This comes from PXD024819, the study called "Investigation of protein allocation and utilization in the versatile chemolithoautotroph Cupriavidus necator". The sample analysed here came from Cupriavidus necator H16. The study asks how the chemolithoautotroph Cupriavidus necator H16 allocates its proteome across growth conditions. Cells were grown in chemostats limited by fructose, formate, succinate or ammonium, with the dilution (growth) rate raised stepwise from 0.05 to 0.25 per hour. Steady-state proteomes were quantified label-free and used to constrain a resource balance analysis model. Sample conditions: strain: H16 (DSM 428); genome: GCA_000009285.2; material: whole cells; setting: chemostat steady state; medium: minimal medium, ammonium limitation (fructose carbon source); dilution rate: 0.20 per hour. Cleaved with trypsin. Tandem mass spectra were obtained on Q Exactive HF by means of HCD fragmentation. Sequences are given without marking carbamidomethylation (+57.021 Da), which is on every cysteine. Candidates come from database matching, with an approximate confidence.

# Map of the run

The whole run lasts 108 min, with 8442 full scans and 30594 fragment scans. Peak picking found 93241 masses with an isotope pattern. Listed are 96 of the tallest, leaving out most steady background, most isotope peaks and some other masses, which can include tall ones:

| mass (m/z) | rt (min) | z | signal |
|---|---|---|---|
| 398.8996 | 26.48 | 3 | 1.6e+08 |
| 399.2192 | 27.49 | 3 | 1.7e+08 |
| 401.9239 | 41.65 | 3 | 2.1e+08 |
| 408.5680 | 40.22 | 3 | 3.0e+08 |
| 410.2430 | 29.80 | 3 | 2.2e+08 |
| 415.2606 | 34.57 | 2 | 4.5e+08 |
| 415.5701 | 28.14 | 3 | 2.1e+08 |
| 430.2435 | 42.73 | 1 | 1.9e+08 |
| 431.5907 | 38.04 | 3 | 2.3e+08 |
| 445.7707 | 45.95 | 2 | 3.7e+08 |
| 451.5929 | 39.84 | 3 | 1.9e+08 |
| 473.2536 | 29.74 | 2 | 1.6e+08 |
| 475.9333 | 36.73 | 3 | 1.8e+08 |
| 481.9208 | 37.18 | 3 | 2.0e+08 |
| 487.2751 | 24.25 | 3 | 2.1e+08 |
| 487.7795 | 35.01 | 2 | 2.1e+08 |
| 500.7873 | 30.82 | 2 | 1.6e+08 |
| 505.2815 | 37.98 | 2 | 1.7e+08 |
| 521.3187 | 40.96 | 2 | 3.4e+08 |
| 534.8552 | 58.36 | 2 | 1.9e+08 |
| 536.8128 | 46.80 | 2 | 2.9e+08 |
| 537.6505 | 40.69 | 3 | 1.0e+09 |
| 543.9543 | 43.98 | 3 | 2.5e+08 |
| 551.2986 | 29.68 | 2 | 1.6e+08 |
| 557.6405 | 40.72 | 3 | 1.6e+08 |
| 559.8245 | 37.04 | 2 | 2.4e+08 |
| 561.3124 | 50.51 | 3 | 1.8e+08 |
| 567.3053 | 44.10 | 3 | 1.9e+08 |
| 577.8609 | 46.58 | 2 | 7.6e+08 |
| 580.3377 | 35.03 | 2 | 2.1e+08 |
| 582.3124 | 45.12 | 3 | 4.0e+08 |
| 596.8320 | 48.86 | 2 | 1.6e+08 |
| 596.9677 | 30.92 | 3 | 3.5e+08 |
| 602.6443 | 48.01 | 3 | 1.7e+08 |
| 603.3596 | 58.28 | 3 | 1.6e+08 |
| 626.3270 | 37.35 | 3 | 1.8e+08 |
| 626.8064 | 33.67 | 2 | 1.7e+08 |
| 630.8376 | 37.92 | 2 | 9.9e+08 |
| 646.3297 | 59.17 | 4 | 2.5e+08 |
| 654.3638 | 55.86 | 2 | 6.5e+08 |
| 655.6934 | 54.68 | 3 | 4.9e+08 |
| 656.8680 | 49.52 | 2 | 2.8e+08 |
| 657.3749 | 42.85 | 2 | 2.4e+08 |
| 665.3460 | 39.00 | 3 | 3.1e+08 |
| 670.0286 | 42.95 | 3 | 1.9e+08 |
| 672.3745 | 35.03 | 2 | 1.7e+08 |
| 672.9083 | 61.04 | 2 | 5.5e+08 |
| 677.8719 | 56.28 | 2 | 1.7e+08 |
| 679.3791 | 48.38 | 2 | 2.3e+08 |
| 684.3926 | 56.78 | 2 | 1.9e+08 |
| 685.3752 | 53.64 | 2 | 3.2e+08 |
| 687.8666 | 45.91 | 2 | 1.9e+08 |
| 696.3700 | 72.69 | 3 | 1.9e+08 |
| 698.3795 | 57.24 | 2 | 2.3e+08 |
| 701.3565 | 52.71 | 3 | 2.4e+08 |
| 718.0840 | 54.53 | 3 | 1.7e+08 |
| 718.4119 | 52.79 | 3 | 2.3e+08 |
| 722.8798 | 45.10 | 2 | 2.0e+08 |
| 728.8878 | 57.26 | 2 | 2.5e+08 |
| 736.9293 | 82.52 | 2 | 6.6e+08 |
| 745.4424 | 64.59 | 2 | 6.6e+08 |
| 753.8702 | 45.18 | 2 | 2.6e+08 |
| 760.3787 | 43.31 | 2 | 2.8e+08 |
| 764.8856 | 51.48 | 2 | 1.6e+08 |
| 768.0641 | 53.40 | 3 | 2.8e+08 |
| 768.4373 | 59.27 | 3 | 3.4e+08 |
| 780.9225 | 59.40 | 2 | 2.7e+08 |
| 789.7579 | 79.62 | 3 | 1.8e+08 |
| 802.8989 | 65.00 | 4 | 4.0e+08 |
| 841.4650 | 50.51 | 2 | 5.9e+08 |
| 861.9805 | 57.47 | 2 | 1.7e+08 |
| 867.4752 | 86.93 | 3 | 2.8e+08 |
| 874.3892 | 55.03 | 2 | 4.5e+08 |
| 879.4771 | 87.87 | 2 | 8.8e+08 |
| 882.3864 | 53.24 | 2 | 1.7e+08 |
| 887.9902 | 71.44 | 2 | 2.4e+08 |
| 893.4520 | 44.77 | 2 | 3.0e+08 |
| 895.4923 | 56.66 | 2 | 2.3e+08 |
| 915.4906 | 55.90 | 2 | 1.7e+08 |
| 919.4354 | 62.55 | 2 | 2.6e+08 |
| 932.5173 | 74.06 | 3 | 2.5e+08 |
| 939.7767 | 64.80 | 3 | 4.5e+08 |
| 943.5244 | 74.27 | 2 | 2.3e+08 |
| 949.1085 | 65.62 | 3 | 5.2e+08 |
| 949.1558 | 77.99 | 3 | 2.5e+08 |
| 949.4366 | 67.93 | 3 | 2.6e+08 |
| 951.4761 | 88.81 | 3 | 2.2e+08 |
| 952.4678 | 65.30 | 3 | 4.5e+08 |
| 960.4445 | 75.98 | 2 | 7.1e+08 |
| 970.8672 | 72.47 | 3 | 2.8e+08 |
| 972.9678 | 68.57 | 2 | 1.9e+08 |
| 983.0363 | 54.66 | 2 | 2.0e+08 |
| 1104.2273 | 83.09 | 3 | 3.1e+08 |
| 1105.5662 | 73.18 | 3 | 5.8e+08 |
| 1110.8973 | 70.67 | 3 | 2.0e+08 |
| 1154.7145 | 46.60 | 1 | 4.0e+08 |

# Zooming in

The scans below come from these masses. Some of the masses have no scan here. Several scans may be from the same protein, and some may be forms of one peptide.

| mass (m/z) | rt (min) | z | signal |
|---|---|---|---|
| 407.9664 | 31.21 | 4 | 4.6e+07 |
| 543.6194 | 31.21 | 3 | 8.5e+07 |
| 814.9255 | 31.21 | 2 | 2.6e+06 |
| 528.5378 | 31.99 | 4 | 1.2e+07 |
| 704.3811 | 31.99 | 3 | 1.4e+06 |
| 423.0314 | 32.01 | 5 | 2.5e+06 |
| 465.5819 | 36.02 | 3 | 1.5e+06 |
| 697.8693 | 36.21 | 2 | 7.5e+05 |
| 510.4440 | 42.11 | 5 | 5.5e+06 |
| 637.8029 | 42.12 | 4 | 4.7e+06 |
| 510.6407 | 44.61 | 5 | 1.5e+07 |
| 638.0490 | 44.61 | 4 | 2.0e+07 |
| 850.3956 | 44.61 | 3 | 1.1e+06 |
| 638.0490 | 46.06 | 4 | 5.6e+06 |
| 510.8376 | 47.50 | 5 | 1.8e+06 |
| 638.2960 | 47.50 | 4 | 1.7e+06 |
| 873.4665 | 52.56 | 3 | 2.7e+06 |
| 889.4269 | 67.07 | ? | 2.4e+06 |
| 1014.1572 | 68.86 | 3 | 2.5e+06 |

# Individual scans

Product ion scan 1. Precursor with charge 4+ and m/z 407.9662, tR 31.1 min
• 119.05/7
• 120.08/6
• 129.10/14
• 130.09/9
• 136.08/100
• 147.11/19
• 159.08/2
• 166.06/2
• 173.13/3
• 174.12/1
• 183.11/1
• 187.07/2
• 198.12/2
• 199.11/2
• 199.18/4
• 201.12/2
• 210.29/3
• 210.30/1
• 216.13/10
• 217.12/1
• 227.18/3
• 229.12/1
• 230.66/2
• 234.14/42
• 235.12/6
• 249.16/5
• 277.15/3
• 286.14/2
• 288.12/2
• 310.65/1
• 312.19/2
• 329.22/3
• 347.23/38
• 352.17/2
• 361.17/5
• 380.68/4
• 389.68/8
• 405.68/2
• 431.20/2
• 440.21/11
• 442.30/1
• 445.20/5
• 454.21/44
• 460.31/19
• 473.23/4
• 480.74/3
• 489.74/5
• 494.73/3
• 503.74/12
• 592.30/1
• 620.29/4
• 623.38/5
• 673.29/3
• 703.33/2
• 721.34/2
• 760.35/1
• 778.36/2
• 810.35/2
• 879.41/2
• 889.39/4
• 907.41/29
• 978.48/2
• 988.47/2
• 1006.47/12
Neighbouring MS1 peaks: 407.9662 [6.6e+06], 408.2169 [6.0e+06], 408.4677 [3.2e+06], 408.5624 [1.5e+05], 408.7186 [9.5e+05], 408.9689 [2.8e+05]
Assignment: PHTHFTGEVYILSK
Reliability: secure, 99%
Protein: Elongation factor Tu (tuf1, Q0K5Z9)
Fragment annotation:
147.11 → y1+
234.14 → y2+
347.23 → y3+
174.12 → y3++
460.31 → y4+
230.66 → y4++
623.38 → y5+
312.19 → y5++
235.12 → b2+
473.23 → b4+
620.29 → b5+
310.65 → b5++
721.34 → b6+
361.17 → b6++
778.36 → b7+
389.68 → b7++
907.41 → b8+
454.21 → b8++
1006.47 → b9+
503.74 → b9++
129.10 → y1-H2O+
130.09 → y1-NH3+
216.13 → y2-H2O+
217.12 → y2-NH3+
329.22 → y3-H2O+
442.30 → y4-H2O+
703.33 → b6-H2O+
352.17 → b6-H2O++
760.35 → b7-H2O+
380.68 → b7-H2O++
889.39 → b8-H2O+
445.20 → b8-H2O++
988.47 → b9-H2O+
494.73 → b9-H2O++
592.30 → a5+
879.41 → a8+
978.48 → a9+
159.08 → int. TG
173.13 → int. LS-CO
183.11 → int. LS-H2O
187.07 → int. GE
199.18 → int. IL-CO
201.12 → int. LS
227.18 → int. IL
229.12 → int. EV
249.16 → int. YI-CO
277.15 → int. YI
286.14 → int. GEV
288.12 → int. TGE
120.08 → immonium F
136.08 → immonium Y

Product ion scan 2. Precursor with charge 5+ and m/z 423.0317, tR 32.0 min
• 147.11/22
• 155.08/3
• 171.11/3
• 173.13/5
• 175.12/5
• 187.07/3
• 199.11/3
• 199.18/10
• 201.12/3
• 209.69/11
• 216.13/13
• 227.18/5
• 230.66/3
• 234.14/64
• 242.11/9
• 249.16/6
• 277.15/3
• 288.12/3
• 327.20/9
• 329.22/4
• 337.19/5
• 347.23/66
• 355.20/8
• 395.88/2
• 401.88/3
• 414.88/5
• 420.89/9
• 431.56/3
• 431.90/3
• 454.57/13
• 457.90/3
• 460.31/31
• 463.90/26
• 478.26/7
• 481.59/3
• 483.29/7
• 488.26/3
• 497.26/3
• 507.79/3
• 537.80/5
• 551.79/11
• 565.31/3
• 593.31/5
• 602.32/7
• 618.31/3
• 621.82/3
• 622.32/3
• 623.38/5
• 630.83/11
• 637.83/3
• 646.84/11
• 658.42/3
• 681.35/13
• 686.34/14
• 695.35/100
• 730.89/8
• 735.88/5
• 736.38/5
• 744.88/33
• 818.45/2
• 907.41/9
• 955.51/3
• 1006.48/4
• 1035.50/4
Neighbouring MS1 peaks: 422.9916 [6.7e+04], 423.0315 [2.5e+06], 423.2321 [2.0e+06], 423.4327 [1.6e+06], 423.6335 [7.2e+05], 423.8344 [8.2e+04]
Compared with scan 1, this peptide measures about 482.29 Da heavier. Recurring here: scan 1's y1+, y2+, y3+, y4+, y4++ and y5+. Moved by the same mass, divided by the ion's charge: that scan's b4+ to 955.51 (b9+ here), b5++ to 551.79 (b10++ here), b6++ to 602.32 (b11++ here), b7++ to 630.83 (b12++ here), b8++ to 695.35 (b13++ here).
Assignment: PGSIKPHTHFTGEVYILSK
Reliability: secure, 99%
Protein: Elongation factor Tu (tuf1, Q0K5Z9)
Fragment annotation:
147.11 → y1+
234.14 → y2+
347.23 → y3+
460.31 → y4+
230.66 → y4++
623.38 → y5+
431.90 → y11+++
155.08 → b2+
242.11 → b3+
355.20 → b4+
483.29 → b5+
818.45 → b8+
955.51 → b9+
478.26 → b9++
551.79 → b10++
602.32 → b11++
401.88 → b11+++
630.83 → b12++
420.89 → b12+++
695.35 → b13++
463.90 → b13+++
744.88 → b14++
216.13 → y2-H2O+
329.22 → y3-H2O+
337.19 → b4-H2O+
593.31 → b11-H2O++
621.82 → b12-H2O++
686.34 → b13-H2O++
735.88 → b14-H2O++
327.20 → a4+
173.13 → int. SI-CO
187.07 → int. GE
199.18 → int. IL-CO
201.12 → int. SI
227.18 → int. IL
249.16 → int. YI-CO
277.15 → int. YI
288.12 → int. TGE
622.32 → b12-H2O++ iso1
736.38 → b14-H2O++ iso1

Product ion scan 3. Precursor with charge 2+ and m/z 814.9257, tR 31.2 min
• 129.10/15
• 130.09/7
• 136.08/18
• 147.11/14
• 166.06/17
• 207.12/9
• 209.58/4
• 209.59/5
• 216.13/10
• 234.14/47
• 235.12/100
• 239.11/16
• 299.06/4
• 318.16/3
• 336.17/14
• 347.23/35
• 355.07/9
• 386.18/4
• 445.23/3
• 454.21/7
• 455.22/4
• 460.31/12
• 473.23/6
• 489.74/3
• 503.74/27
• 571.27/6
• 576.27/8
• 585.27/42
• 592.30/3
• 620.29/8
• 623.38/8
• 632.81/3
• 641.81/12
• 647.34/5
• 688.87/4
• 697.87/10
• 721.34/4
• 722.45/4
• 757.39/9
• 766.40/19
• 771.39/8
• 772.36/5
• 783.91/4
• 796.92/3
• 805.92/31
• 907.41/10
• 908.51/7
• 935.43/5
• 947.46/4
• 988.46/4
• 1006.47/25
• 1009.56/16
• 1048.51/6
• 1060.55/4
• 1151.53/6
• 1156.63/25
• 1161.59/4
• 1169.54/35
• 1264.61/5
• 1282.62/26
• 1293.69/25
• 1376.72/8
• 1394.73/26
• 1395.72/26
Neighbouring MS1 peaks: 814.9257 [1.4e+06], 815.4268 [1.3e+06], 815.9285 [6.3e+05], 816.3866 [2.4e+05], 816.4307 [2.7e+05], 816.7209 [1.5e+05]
Same neutral mass as scan 1, at another charge and at about the same time. Recurring here: that scan's b8++, b9+, b9++, y1+, y2+, y3+, y4+ and y5+.
Assignment: PHTHFTGEVYILSK
Reliability: secure, 99%
Protein: Elongation factor Tu (tuf1, Q0K5Z9)
Fragment annotation:
147.11 → y1+
234.14 → y2+
347.23 → y3+
460.31 → y4+
623.38 → y5+
722.45 → y6+
908.51 → y8+
1009.56 → y9+
1156.63 → y10+
1293.69 → y11+
647.34 → y11++
1394.73 → y12+
697.87 → y12++
766.40 → y13++
235.12 → b2+
336.17 → b3+
473.23 → b4+
620.29 → b5+
721.34 → b6+
907.41 → b8+
454.21 → b8++
1006.47 → b9+
503.74 → b9++
1169.54 → b10+
585.27 → b10++
1282.62 → b11+
641.81 → b11++
129.10 → y1-H2O+
130.09 → y1-NH3+
216.13 → y2-H2O+
1376.72 → y12-H2O+
688.87 → y12-H2O++
757.39 → y13-H2O++
318.16 → b3-H2O+
455.22 → b4-H2O+
988.46 → b9-H2O+
1151.53 → b10-H2O+
576.27 → b10-H2O++
1264.61 → b11-H2O+
632.81 → b11-H2O++
207.12 → a2+
445.23 → a4+
592.30 → a5+
805.92 → parent-H2O++
239.11 → int. HT
386.18 → int. THF
136.08 → immonium Y
1395.72 → y12+ iso1

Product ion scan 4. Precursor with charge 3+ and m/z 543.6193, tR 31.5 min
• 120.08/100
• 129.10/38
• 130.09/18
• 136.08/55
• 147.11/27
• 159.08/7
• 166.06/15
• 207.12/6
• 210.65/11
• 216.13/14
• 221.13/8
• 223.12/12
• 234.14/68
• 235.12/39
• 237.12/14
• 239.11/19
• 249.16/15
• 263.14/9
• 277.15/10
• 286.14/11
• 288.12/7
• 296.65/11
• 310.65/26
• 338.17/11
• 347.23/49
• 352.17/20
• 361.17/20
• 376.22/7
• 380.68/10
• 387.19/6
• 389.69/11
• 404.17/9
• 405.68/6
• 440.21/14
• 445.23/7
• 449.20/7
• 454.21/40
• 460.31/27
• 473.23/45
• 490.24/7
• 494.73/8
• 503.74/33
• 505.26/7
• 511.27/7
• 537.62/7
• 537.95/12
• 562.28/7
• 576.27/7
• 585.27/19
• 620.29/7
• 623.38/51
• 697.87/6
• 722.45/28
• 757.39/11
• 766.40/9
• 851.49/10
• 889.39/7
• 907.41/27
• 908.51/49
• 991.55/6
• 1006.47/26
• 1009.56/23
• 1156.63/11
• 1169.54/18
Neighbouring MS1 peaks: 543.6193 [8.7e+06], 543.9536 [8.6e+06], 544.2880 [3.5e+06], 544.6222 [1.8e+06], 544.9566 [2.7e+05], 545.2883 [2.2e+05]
Same neutral mass as scan 1, at another charge and at about the same time. Shared peaks include that scan's b8++, b9+, b9++, y1+, y2+, y3+, y4+ and y5+.
Assignment: PHTHFTGEVYILSK
Reliability: secure, 99%
Protein: Elongation factor Tu (tuf1, Q0K5Z9)
Fragment annotation:
147.11 → y1+
234.14 → y2+
347.23 → y3+
460.31 → y4+
623.38 → y5+
722.45 → y6+
851.49 → y7+
908.51 → y8+
1009.56 → y9+
1156.63 → y10+
697.87 → y12++
766.40 → y13++
511.27 → y13+++
235.12 → b2+
473.23 → b4+
237.12 → b4++
620.29 → b5+
310.65 → b5++
361.17 → b6++
389.69 → b7++
907.41 → b8+
454.21 → b8++
1006.47 → b9+
503.74 → b9++
1169.54 → b10+
585.27 → b10++
129.10 → y1-H2O+
130.09 → y1-NH3+
216.13 → y2-H2O+
991.55 → y9-H2O+
757.39 → y13-H2O++
352.17 → b6-H2O++
380.68 → b7-H2O++
889.39 → b8-H2O+
494.73 → b9-H2O++
576.27 → b10-H2O++
207.12 → a2+
445.23 → a4+
537.62 → parent-H2O+++
537.95 → parent-NH3+++
159.08 → int. TG
239.11 → int. HT
249.16 → int. YI-CO
263.14 → int. VY
277.15 → int. YI
286.14 → int. GEV
288.12 → int. TGE
376.22 → int. VYI
387.19 → int. TGEV
449.20 → int. GEVY
505.26 → int. EVYI
120.08 → immonium F
136.08 → immonium Y

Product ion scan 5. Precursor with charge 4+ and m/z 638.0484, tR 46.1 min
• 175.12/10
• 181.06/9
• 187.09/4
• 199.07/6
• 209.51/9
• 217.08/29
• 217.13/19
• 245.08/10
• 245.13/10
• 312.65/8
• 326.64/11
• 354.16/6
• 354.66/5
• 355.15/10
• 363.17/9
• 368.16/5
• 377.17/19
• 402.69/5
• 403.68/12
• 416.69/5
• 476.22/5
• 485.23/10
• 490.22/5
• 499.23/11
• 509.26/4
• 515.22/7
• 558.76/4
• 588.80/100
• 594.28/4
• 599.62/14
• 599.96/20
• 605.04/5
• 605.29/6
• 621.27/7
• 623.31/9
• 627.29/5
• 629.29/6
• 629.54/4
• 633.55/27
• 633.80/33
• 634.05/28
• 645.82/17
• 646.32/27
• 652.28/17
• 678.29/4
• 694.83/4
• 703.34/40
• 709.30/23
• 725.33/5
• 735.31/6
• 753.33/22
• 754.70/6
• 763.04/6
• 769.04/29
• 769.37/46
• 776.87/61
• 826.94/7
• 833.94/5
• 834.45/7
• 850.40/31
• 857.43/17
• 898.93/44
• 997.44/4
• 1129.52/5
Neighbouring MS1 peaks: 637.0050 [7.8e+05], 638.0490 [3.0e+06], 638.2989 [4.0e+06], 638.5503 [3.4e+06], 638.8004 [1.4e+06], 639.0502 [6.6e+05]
Assignment: DEGGRHTPFFNN(deam)YRPQFYFR
Reliability: favoured, 75%
Other possibilities: DEGGRHTPFFN(deam)NYRPQFYFR (outside chance, 25%)
Protein: Elongation factor Tu (tuf1, Q0K5Z9)
Fragment annotation for the leading candidate:
175.12 → y1+
857.43 → y6+
588.80 → y8++
646.32 → y9++
703.34 → y10++
776.87 → y11++
850.40 → y12++
898.93 → y13++
599.62 → y13+++
769.04 → y18+++
245.08 → b2+
515.22 → b5+
652.28 → b6+
326.64 → b6++
753.33 → b7+
377.17 → b7++
997.44 → b9+
499.23 → b9++
694.83 → y10-NH3++
735.31 → b7-H2O+
368.16 → b7-H2O++
416.69 → b8-H2O++
490.22 → b9-H2O++
621.27 → b11-NH3++
678.29 → b12-H2O++
217.08 → a2+
725.33 → a7+
633.55 → parent-H2O++++
633.80 → parent-NH3++++
217.13 → int. PF-CO
245.13 → int. PF
599.96 → y13+++ iso1
634.05 → parent-NH3++++ iso1
769.37 → y18+++ iso1

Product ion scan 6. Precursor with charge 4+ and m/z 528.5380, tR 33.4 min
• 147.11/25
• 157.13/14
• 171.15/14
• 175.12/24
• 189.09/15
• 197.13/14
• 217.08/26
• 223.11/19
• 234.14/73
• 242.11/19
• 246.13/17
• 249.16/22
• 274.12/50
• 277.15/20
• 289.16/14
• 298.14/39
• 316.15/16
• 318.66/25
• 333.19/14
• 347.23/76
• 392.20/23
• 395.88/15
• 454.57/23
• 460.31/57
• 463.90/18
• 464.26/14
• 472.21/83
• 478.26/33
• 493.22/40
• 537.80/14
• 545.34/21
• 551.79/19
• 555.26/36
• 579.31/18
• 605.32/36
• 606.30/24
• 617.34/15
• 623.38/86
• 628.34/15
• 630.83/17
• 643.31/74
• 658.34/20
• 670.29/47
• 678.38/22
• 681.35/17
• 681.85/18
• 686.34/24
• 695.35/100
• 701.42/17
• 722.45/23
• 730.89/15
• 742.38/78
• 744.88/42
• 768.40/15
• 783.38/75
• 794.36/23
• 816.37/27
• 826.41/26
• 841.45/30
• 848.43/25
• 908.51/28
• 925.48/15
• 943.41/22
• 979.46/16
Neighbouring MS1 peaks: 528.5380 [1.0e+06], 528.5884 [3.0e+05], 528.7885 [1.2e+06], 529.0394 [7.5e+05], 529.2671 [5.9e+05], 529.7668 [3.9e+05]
Same neutral mass as scan 2, at another charge. Shared peaks include scan 2's b13++, b13+++, b14++, y1+, y2+, y3+, y4+ and y5+.
Assignment: PGSIKPHTHFTGEVYILSK
Reliability: secure, 99%
Protein: Elongation factor Tu (tuf1, Q0K5Z9)
Fragment annotation:
147.11 → y1+
234.14 → y2+
347.23 → y3+
460.31 → y4+
623.38 → y5+
722.45 → y6+
908.51 → y8+
242.11 → b3+
478.26 → b9++
551.79 → b10++
630.83 → b12++
695.35 → b13++
463.90 → b13+++
744.88 → b14++
826.41 → b15++
686.34 → b13-H2O++
464.26 → int. KPHT

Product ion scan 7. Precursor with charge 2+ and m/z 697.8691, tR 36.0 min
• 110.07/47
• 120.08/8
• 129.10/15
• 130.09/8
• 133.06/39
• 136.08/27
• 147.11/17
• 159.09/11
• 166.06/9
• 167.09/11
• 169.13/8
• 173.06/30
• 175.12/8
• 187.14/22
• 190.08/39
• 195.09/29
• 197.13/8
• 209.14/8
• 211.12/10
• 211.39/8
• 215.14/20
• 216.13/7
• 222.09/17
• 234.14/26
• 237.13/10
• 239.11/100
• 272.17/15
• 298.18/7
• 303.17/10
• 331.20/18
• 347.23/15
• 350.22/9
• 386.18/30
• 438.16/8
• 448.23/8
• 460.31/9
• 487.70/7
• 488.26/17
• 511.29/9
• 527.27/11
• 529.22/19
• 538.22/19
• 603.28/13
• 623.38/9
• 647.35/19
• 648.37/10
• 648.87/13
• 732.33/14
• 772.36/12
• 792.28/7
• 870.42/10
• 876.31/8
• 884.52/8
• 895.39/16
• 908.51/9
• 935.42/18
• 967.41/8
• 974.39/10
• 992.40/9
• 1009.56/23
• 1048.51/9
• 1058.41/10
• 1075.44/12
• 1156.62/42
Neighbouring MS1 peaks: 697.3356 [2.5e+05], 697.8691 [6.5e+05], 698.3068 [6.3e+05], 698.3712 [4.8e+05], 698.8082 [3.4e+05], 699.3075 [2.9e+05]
Relative to scan 1, this peptide measures about 234.11 Da lighter. Recurring here: scan 1's y1+, y2+, y3+, y4+ and y5+. Moved by the same mass: that scan's b4+ to 239.11 (b2+ here), b5+ to 386.18 (b3+ here), b9+ to 772.36 (b7+ here).
Assignment: THFTGEVYILSK
Reliability: secure, 99%
Protein: Elongation factor Tu (tuf1, Q0K5Z9)
Fragment annotation:
147.11 → y1+
234.14 → y2+
347.23 → y3+
460.31 → y4+
623.38 → y5+
908.51 → y8+
1009.56 → y9+
1156.62 → y10+
647.35 → y11++
239.11 → b2+
386.18 → b3+
772.36 → b7+
935.42 → b8+
1048.51 → b9+
129.10 → y1-H2O+
130.09 → y1-NH3+
216.13 → y2-H2O+
211.12 → a2+
110.07 → immonium H
120.08 → immonium F
136.08 → immonium Y

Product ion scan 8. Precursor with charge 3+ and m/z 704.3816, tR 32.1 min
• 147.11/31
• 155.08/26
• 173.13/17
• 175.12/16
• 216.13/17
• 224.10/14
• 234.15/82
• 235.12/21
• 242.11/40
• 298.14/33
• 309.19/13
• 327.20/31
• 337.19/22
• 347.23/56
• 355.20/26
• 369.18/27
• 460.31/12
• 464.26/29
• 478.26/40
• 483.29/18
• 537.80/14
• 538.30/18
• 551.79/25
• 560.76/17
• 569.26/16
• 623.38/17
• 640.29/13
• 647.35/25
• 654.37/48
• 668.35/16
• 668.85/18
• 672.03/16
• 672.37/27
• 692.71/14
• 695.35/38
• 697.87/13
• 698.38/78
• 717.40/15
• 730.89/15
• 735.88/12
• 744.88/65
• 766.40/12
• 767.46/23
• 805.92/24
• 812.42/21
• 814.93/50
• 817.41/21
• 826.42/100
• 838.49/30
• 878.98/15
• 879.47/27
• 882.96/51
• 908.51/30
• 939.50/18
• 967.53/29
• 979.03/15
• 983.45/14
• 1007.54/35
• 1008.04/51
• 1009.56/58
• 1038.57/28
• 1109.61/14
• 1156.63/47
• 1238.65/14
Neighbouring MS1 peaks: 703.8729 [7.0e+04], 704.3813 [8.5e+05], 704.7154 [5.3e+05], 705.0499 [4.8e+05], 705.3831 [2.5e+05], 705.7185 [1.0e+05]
Same neutral mass as scan 6, in a different charge state. The peaks in common include scan 6's b14++, b15++, y1+, y2+, y3+, y4+, y5+ and y8+.
Assignment: PGSIKPHTHFTGEVYILSK
Reliability: secure, 99%
Protein: Elongation factor Tu (tuf1, Q0K5Z9)
Fragment annotation:
147.11 → y1+
234.15 → y2+
347.23 → y3+
460.31 → y4+
623.38 → y5+
908.51 → y8+
1009.56 → y9+
1156.63 → y10+
647.35 → y11++
697.87 → y12++
766.40 → y13++
814.93 → y14++
878.98 → y15++
979.03 → y17++
1007.54 → y18++
672.03 → y18+++
155.08 → b2+
242.11 → b3+
355.20 → b4+
483.29 → b5+
717.40 → b7+
478.26 → b9++
551.79 → b10++
695.35 → b13++
744.88 → b14++
826.42 → b15++
882.96 → b16++
939.50 → b17++
216.13 → y2-H2O+
805.92 → y14-H2O++
224.10 → b3-H2O+
337.19 → b4-H2O+
735.88 → b14-H2O++
817.41 → b15-H2O++
327.20 → a4+
698.38 → parent-H2O+++
235.12 → int. PH
464.26 → int. KPHT
672.37 → y18+++ iso1
879.47 → y15++ iso1
1008.04 → y18++ iso1

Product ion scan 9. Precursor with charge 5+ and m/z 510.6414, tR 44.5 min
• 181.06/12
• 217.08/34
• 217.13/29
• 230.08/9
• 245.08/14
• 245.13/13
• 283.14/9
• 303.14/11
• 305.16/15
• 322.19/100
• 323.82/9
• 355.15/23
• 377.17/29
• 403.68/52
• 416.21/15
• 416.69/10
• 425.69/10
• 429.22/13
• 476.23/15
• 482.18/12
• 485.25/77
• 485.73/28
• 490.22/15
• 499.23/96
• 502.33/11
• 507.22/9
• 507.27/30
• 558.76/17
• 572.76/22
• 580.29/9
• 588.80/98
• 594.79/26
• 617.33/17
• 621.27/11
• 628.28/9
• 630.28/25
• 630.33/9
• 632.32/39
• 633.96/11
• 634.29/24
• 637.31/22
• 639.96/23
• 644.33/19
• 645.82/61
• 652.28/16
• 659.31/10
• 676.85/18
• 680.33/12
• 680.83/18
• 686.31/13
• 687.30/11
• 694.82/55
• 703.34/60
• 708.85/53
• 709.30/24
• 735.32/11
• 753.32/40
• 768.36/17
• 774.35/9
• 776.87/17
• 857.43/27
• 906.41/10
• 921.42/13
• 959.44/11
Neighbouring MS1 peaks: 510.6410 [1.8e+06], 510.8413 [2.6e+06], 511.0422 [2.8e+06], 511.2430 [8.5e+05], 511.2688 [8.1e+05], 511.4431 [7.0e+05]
Assignment: DEGGRHTPFFN(deam)NYRPQFYFR
Reliability: secure, 98%
Protein: Elongation factor Tu (tuf1, Q0K5Z9)
Fragment annotation:
322.19 → y2+
485.25 → y3+
632.32 → y4+
857.43 → y6+
429.22 → y6++
507.27 → y7++
588.80 → y8++
645.82 → y9++
703.34 → y10++
776.87 → y11++
245.08 → b2+
652.28 → b6+
753.32 → b7+
377.17 → b7++
425.69 → b8++
499.23 → b9++
572.76 → b10++
630.28 → b11++
687.30 → b12++
959.44 → b16++
639.96 → b16+++
305.16 → y2-NH3+
580.29 → y8-NH3++
637.31 → y9-NH3++
694.82 → y10-NH3++
768.36 → y11-NH3++
735.32 → b7-H2O+
416.69 → b8-H2O++
490.22 → b9-H2O++
621.27 → b11-H2O++
217.08 → a2+
217.13 → int. PF-CO
230.08 → int. N(deam)N
245.13 → int. PF
507.22 → int. PFFN(deam)

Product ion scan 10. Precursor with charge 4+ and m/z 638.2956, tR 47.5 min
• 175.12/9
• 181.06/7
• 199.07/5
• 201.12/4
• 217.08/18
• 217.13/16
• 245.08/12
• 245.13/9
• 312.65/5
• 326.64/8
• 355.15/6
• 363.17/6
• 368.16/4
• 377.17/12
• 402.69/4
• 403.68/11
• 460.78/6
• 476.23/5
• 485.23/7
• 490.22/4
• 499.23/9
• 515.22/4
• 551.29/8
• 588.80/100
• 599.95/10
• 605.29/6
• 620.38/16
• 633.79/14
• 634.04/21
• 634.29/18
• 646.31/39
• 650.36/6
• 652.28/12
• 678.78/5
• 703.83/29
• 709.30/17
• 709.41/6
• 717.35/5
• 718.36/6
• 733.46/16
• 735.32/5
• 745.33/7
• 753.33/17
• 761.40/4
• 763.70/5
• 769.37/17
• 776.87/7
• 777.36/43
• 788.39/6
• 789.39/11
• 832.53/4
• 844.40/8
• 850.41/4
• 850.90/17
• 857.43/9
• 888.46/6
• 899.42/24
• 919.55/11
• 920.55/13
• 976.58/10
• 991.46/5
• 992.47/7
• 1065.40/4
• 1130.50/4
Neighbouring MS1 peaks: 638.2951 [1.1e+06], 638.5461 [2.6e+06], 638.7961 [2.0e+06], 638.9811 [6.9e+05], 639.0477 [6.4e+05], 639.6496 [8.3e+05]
Compared with scan 9, the neutral mass is about 0.98 Da heavier. The peaks in common include scan 9's b2+, b6+, b7+, b7++, b9++, y6+ and y8++. Moved by the same mass, divided by the ion's charge: scan 9's y9++ to 646.31, y10++ to 703.83, y11++ to 777.36.
Assignment: DEGGRHTPFFN(deam)N(deam)YRPQFYFR
Reliability: secure, 99%
Protein: Elongation factor Tu (tuf1, Q0K5Z9)
Fragment annotation:
175.12 → y1+
857.43 → y6+
588.80 → y8++
646.31 → y9++
703.83 → y10++
777.36 → y11++
850.90 → y12++
899.42 → y13++
599.95 → y13+++
769.37 → y18+++
245.08 → b2+
515.22 → b5+
652.28 → b6+
326.64 → b6++
753.33 → b7+
377.17 → b7++
499.23 → b9++
735.32 → b7-H2O+
368.16 → b7-H2O++
490.22 → b9-H2O++
678.78 → b12-H2O++
217.08 → a2+
633.79 → parent-H2O++++
634.04 → parent-NH3++++
217.13 → int. PF-CO
245.13 → int. PF
634.29 → parent-NH3++++ iso1

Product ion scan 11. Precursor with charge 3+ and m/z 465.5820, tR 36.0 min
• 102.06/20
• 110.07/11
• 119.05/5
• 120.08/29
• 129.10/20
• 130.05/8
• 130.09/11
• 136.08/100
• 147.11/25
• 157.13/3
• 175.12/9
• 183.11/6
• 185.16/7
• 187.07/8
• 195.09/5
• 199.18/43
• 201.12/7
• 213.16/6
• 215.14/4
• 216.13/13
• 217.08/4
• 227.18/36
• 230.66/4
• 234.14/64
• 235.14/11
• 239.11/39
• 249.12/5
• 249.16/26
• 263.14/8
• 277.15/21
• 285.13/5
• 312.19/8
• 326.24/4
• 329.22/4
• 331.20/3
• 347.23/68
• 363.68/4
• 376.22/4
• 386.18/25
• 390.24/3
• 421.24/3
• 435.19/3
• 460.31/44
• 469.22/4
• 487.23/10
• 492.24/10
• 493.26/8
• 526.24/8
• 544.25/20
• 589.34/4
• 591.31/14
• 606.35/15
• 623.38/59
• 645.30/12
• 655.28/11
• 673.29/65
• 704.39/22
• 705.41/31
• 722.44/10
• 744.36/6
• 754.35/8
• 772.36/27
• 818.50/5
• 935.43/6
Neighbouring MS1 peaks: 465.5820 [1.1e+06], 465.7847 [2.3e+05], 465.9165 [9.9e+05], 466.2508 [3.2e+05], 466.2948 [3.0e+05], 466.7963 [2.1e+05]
The same neutral mass as scan 7, at another charge and at about the same time. The peaks in common include that scan's b3+, b7+, b8+, y1+, y2+, y3+, y4+ and y5+.
Assignment: THFTGEVYILSK
Reliability: secure, 99%
Protein: Elongation factor Tu (tuf1, Q0K5Z9)
Fragment annotation:
147.11 → y1+
234.14 → y2+
347.23 → y3+
460.31 → y4+
230.66 → y4++
623.38 → y5+
312.19 → y5++
722.44 → y6+
239.11 → b2+
386.18 → b3+
487.23 → b4+
544.25 → b5+
673.29 → b6+
772.36 → b7+
935.43 → b8+
129.10 → y1-H2O+
130.09 → y1-NH3+
216.13 → y2-H2O+
329.22 → y3-H2O+
606.35 → y5-NH3+
705.41 → y6-NH3+
469.22 → b4-H2O+
526.24 → b5-H2O+
655.28 → b6-H2O+
754.35 → b7-H2O+
645.30 → a6+
744.36 → a7+
183.11 → int. LS-H2O
187.07 → int. GE
199.18 → int. IL-CO
201.12 → int. LS
227.18 → int. IL
235.14 → int. VY-CO
249.12 → int. FT
249.16 → int. YI-CO
263.14 → int. VY
277.15 → int. YI
285.13 → int. HF
376.22 → int. VYI
390.24 → int. YIL
435.19 → int. FTGE
102.06 → immonium E
110.07 → immonium H
120.08 → immonium F
136.08 → immonium Y

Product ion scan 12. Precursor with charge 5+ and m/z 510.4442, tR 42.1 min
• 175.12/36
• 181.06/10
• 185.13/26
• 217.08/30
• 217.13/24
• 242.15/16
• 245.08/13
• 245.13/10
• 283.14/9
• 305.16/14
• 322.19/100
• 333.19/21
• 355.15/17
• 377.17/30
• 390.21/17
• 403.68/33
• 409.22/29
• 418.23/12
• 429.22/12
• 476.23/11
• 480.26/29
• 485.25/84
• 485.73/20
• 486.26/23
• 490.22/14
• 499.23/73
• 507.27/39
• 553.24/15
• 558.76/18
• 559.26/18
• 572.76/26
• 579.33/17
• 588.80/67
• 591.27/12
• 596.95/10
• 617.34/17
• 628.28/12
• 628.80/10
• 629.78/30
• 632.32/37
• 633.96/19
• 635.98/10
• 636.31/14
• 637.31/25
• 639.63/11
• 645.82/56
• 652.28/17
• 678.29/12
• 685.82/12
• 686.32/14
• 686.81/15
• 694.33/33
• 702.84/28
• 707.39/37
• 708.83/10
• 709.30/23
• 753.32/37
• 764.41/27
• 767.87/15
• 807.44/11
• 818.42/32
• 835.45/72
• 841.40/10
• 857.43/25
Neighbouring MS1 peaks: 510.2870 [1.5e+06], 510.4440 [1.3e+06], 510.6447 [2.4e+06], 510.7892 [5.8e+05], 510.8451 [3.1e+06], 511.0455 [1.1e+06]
Compared with scan 9, the neutral mass is about 0.99 Da lighter. Shared peaks include that scan's y2+, y3+, y4+, y6+, y6++, y7++, y8++ and y9++. Shifted by that mass, divided by the ion's charge: scan 9's b11++ to 629.78, b12++ to 686.81, b16+++ to 639.63, y10++ to 702.84.
Assignment: DEGGRHTPFFNNYRPQFYFR
Reliability: secure, 99%
Protein: Elongation factor Tu (tuf1, Q0K5Z9)
Fragment annotation:
175.12 → y1+
322.19 → y2+
485.25 → y3+
632.32 → y4+
857.43 → y6+
429.22 → y6++
507.27 → y7++
588.80 → y8++
645.82 → y9++
702.84 → y10++
245.08 → b2+
652.28 → b6+
753.32 → b7+
377.17 → b7++
499.23 → b9++
572.76 → b10++
629.78 → b11++
686.81 → b12++
596.95 → b15+++
639.63 → b16+++
305.16 → y2-NH3+
637.31 → y9-NH3++
694.33 → y10-NH3++
767.87 → y11-NH3++
841.40 → y12-NH3++
490.22 → b9-H2O++
678.29 → b12-NH3++
217.08 → a2+
217.13 → int. PF-CO
245.13 → int. PF

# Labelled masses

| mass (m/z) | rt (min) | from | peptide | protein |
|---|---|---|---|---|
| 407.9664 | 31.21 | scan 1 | PHTHFTGEVYILSK | tuf1 |
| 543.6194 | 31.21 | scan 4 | PHTHFTGEVYILSK | tuf1 |
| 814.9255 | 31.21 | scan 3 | PHTHFTGEVYILSK | tuf1 |
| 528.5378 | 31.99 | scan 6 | PGSIKPHTHFTGEVYILSK | tuf1 |
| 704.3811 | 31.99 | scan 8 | PGSIKPHTHFTGEVYILSK | tuf1 |
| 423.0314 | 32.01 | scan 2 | PGSIKPHTHFTGEVYILSK | tuf1 |
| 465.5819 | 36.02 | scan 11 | THFTGEVYILSK | tuf1 |
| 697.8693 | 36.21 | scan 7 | THFTGEVYILSK | tuf1 |
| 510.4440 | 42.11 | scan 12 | DEGGRHTPFFNNYRPQFYFR | tuf1 |
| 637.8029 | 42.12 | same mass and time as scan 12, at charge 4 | DEGGRHTPFFNNYRPQFYFR | tuf1 |
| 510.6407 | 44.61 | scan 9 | DEGGRHTPFFN(deam)NYRPQFYFR | tuf1 |
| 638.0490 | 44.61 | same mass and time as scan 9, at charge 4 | DEGGRHTPFFN(deam)NYRPQFYFR | tuf1 |
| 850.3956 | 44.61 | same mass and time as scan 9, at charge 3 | DEGGRHTPFFN(deam)NYRPQFYFR | tuf1 |
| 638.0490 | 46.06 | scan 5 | DEGGRHTPFFNN(deam)YRPQFYFR (site uncertain) | tuf1 |
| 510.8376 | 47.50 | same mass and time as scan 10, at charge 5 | DEGGRHTPFFN(deam)N(deam)YRPQFYFR | tuf1 |
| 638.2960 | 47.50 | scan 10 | DEGGRHTPFFN(deam)N(deam)YRPQFYFR | tuf1 |
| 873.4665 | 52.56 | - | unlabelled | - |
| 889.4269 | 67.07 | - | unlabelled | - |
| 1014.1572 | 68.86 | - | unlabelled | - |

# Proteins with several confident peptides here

- Scans 1, 2, 3, 4, 5, 6, 7, 8, 9, 10, 11 and 12: 4 peptides of Elongation factor Tu (tuf1, Q0K5Z9). These scans cover residues 298-336 of its 396 residues.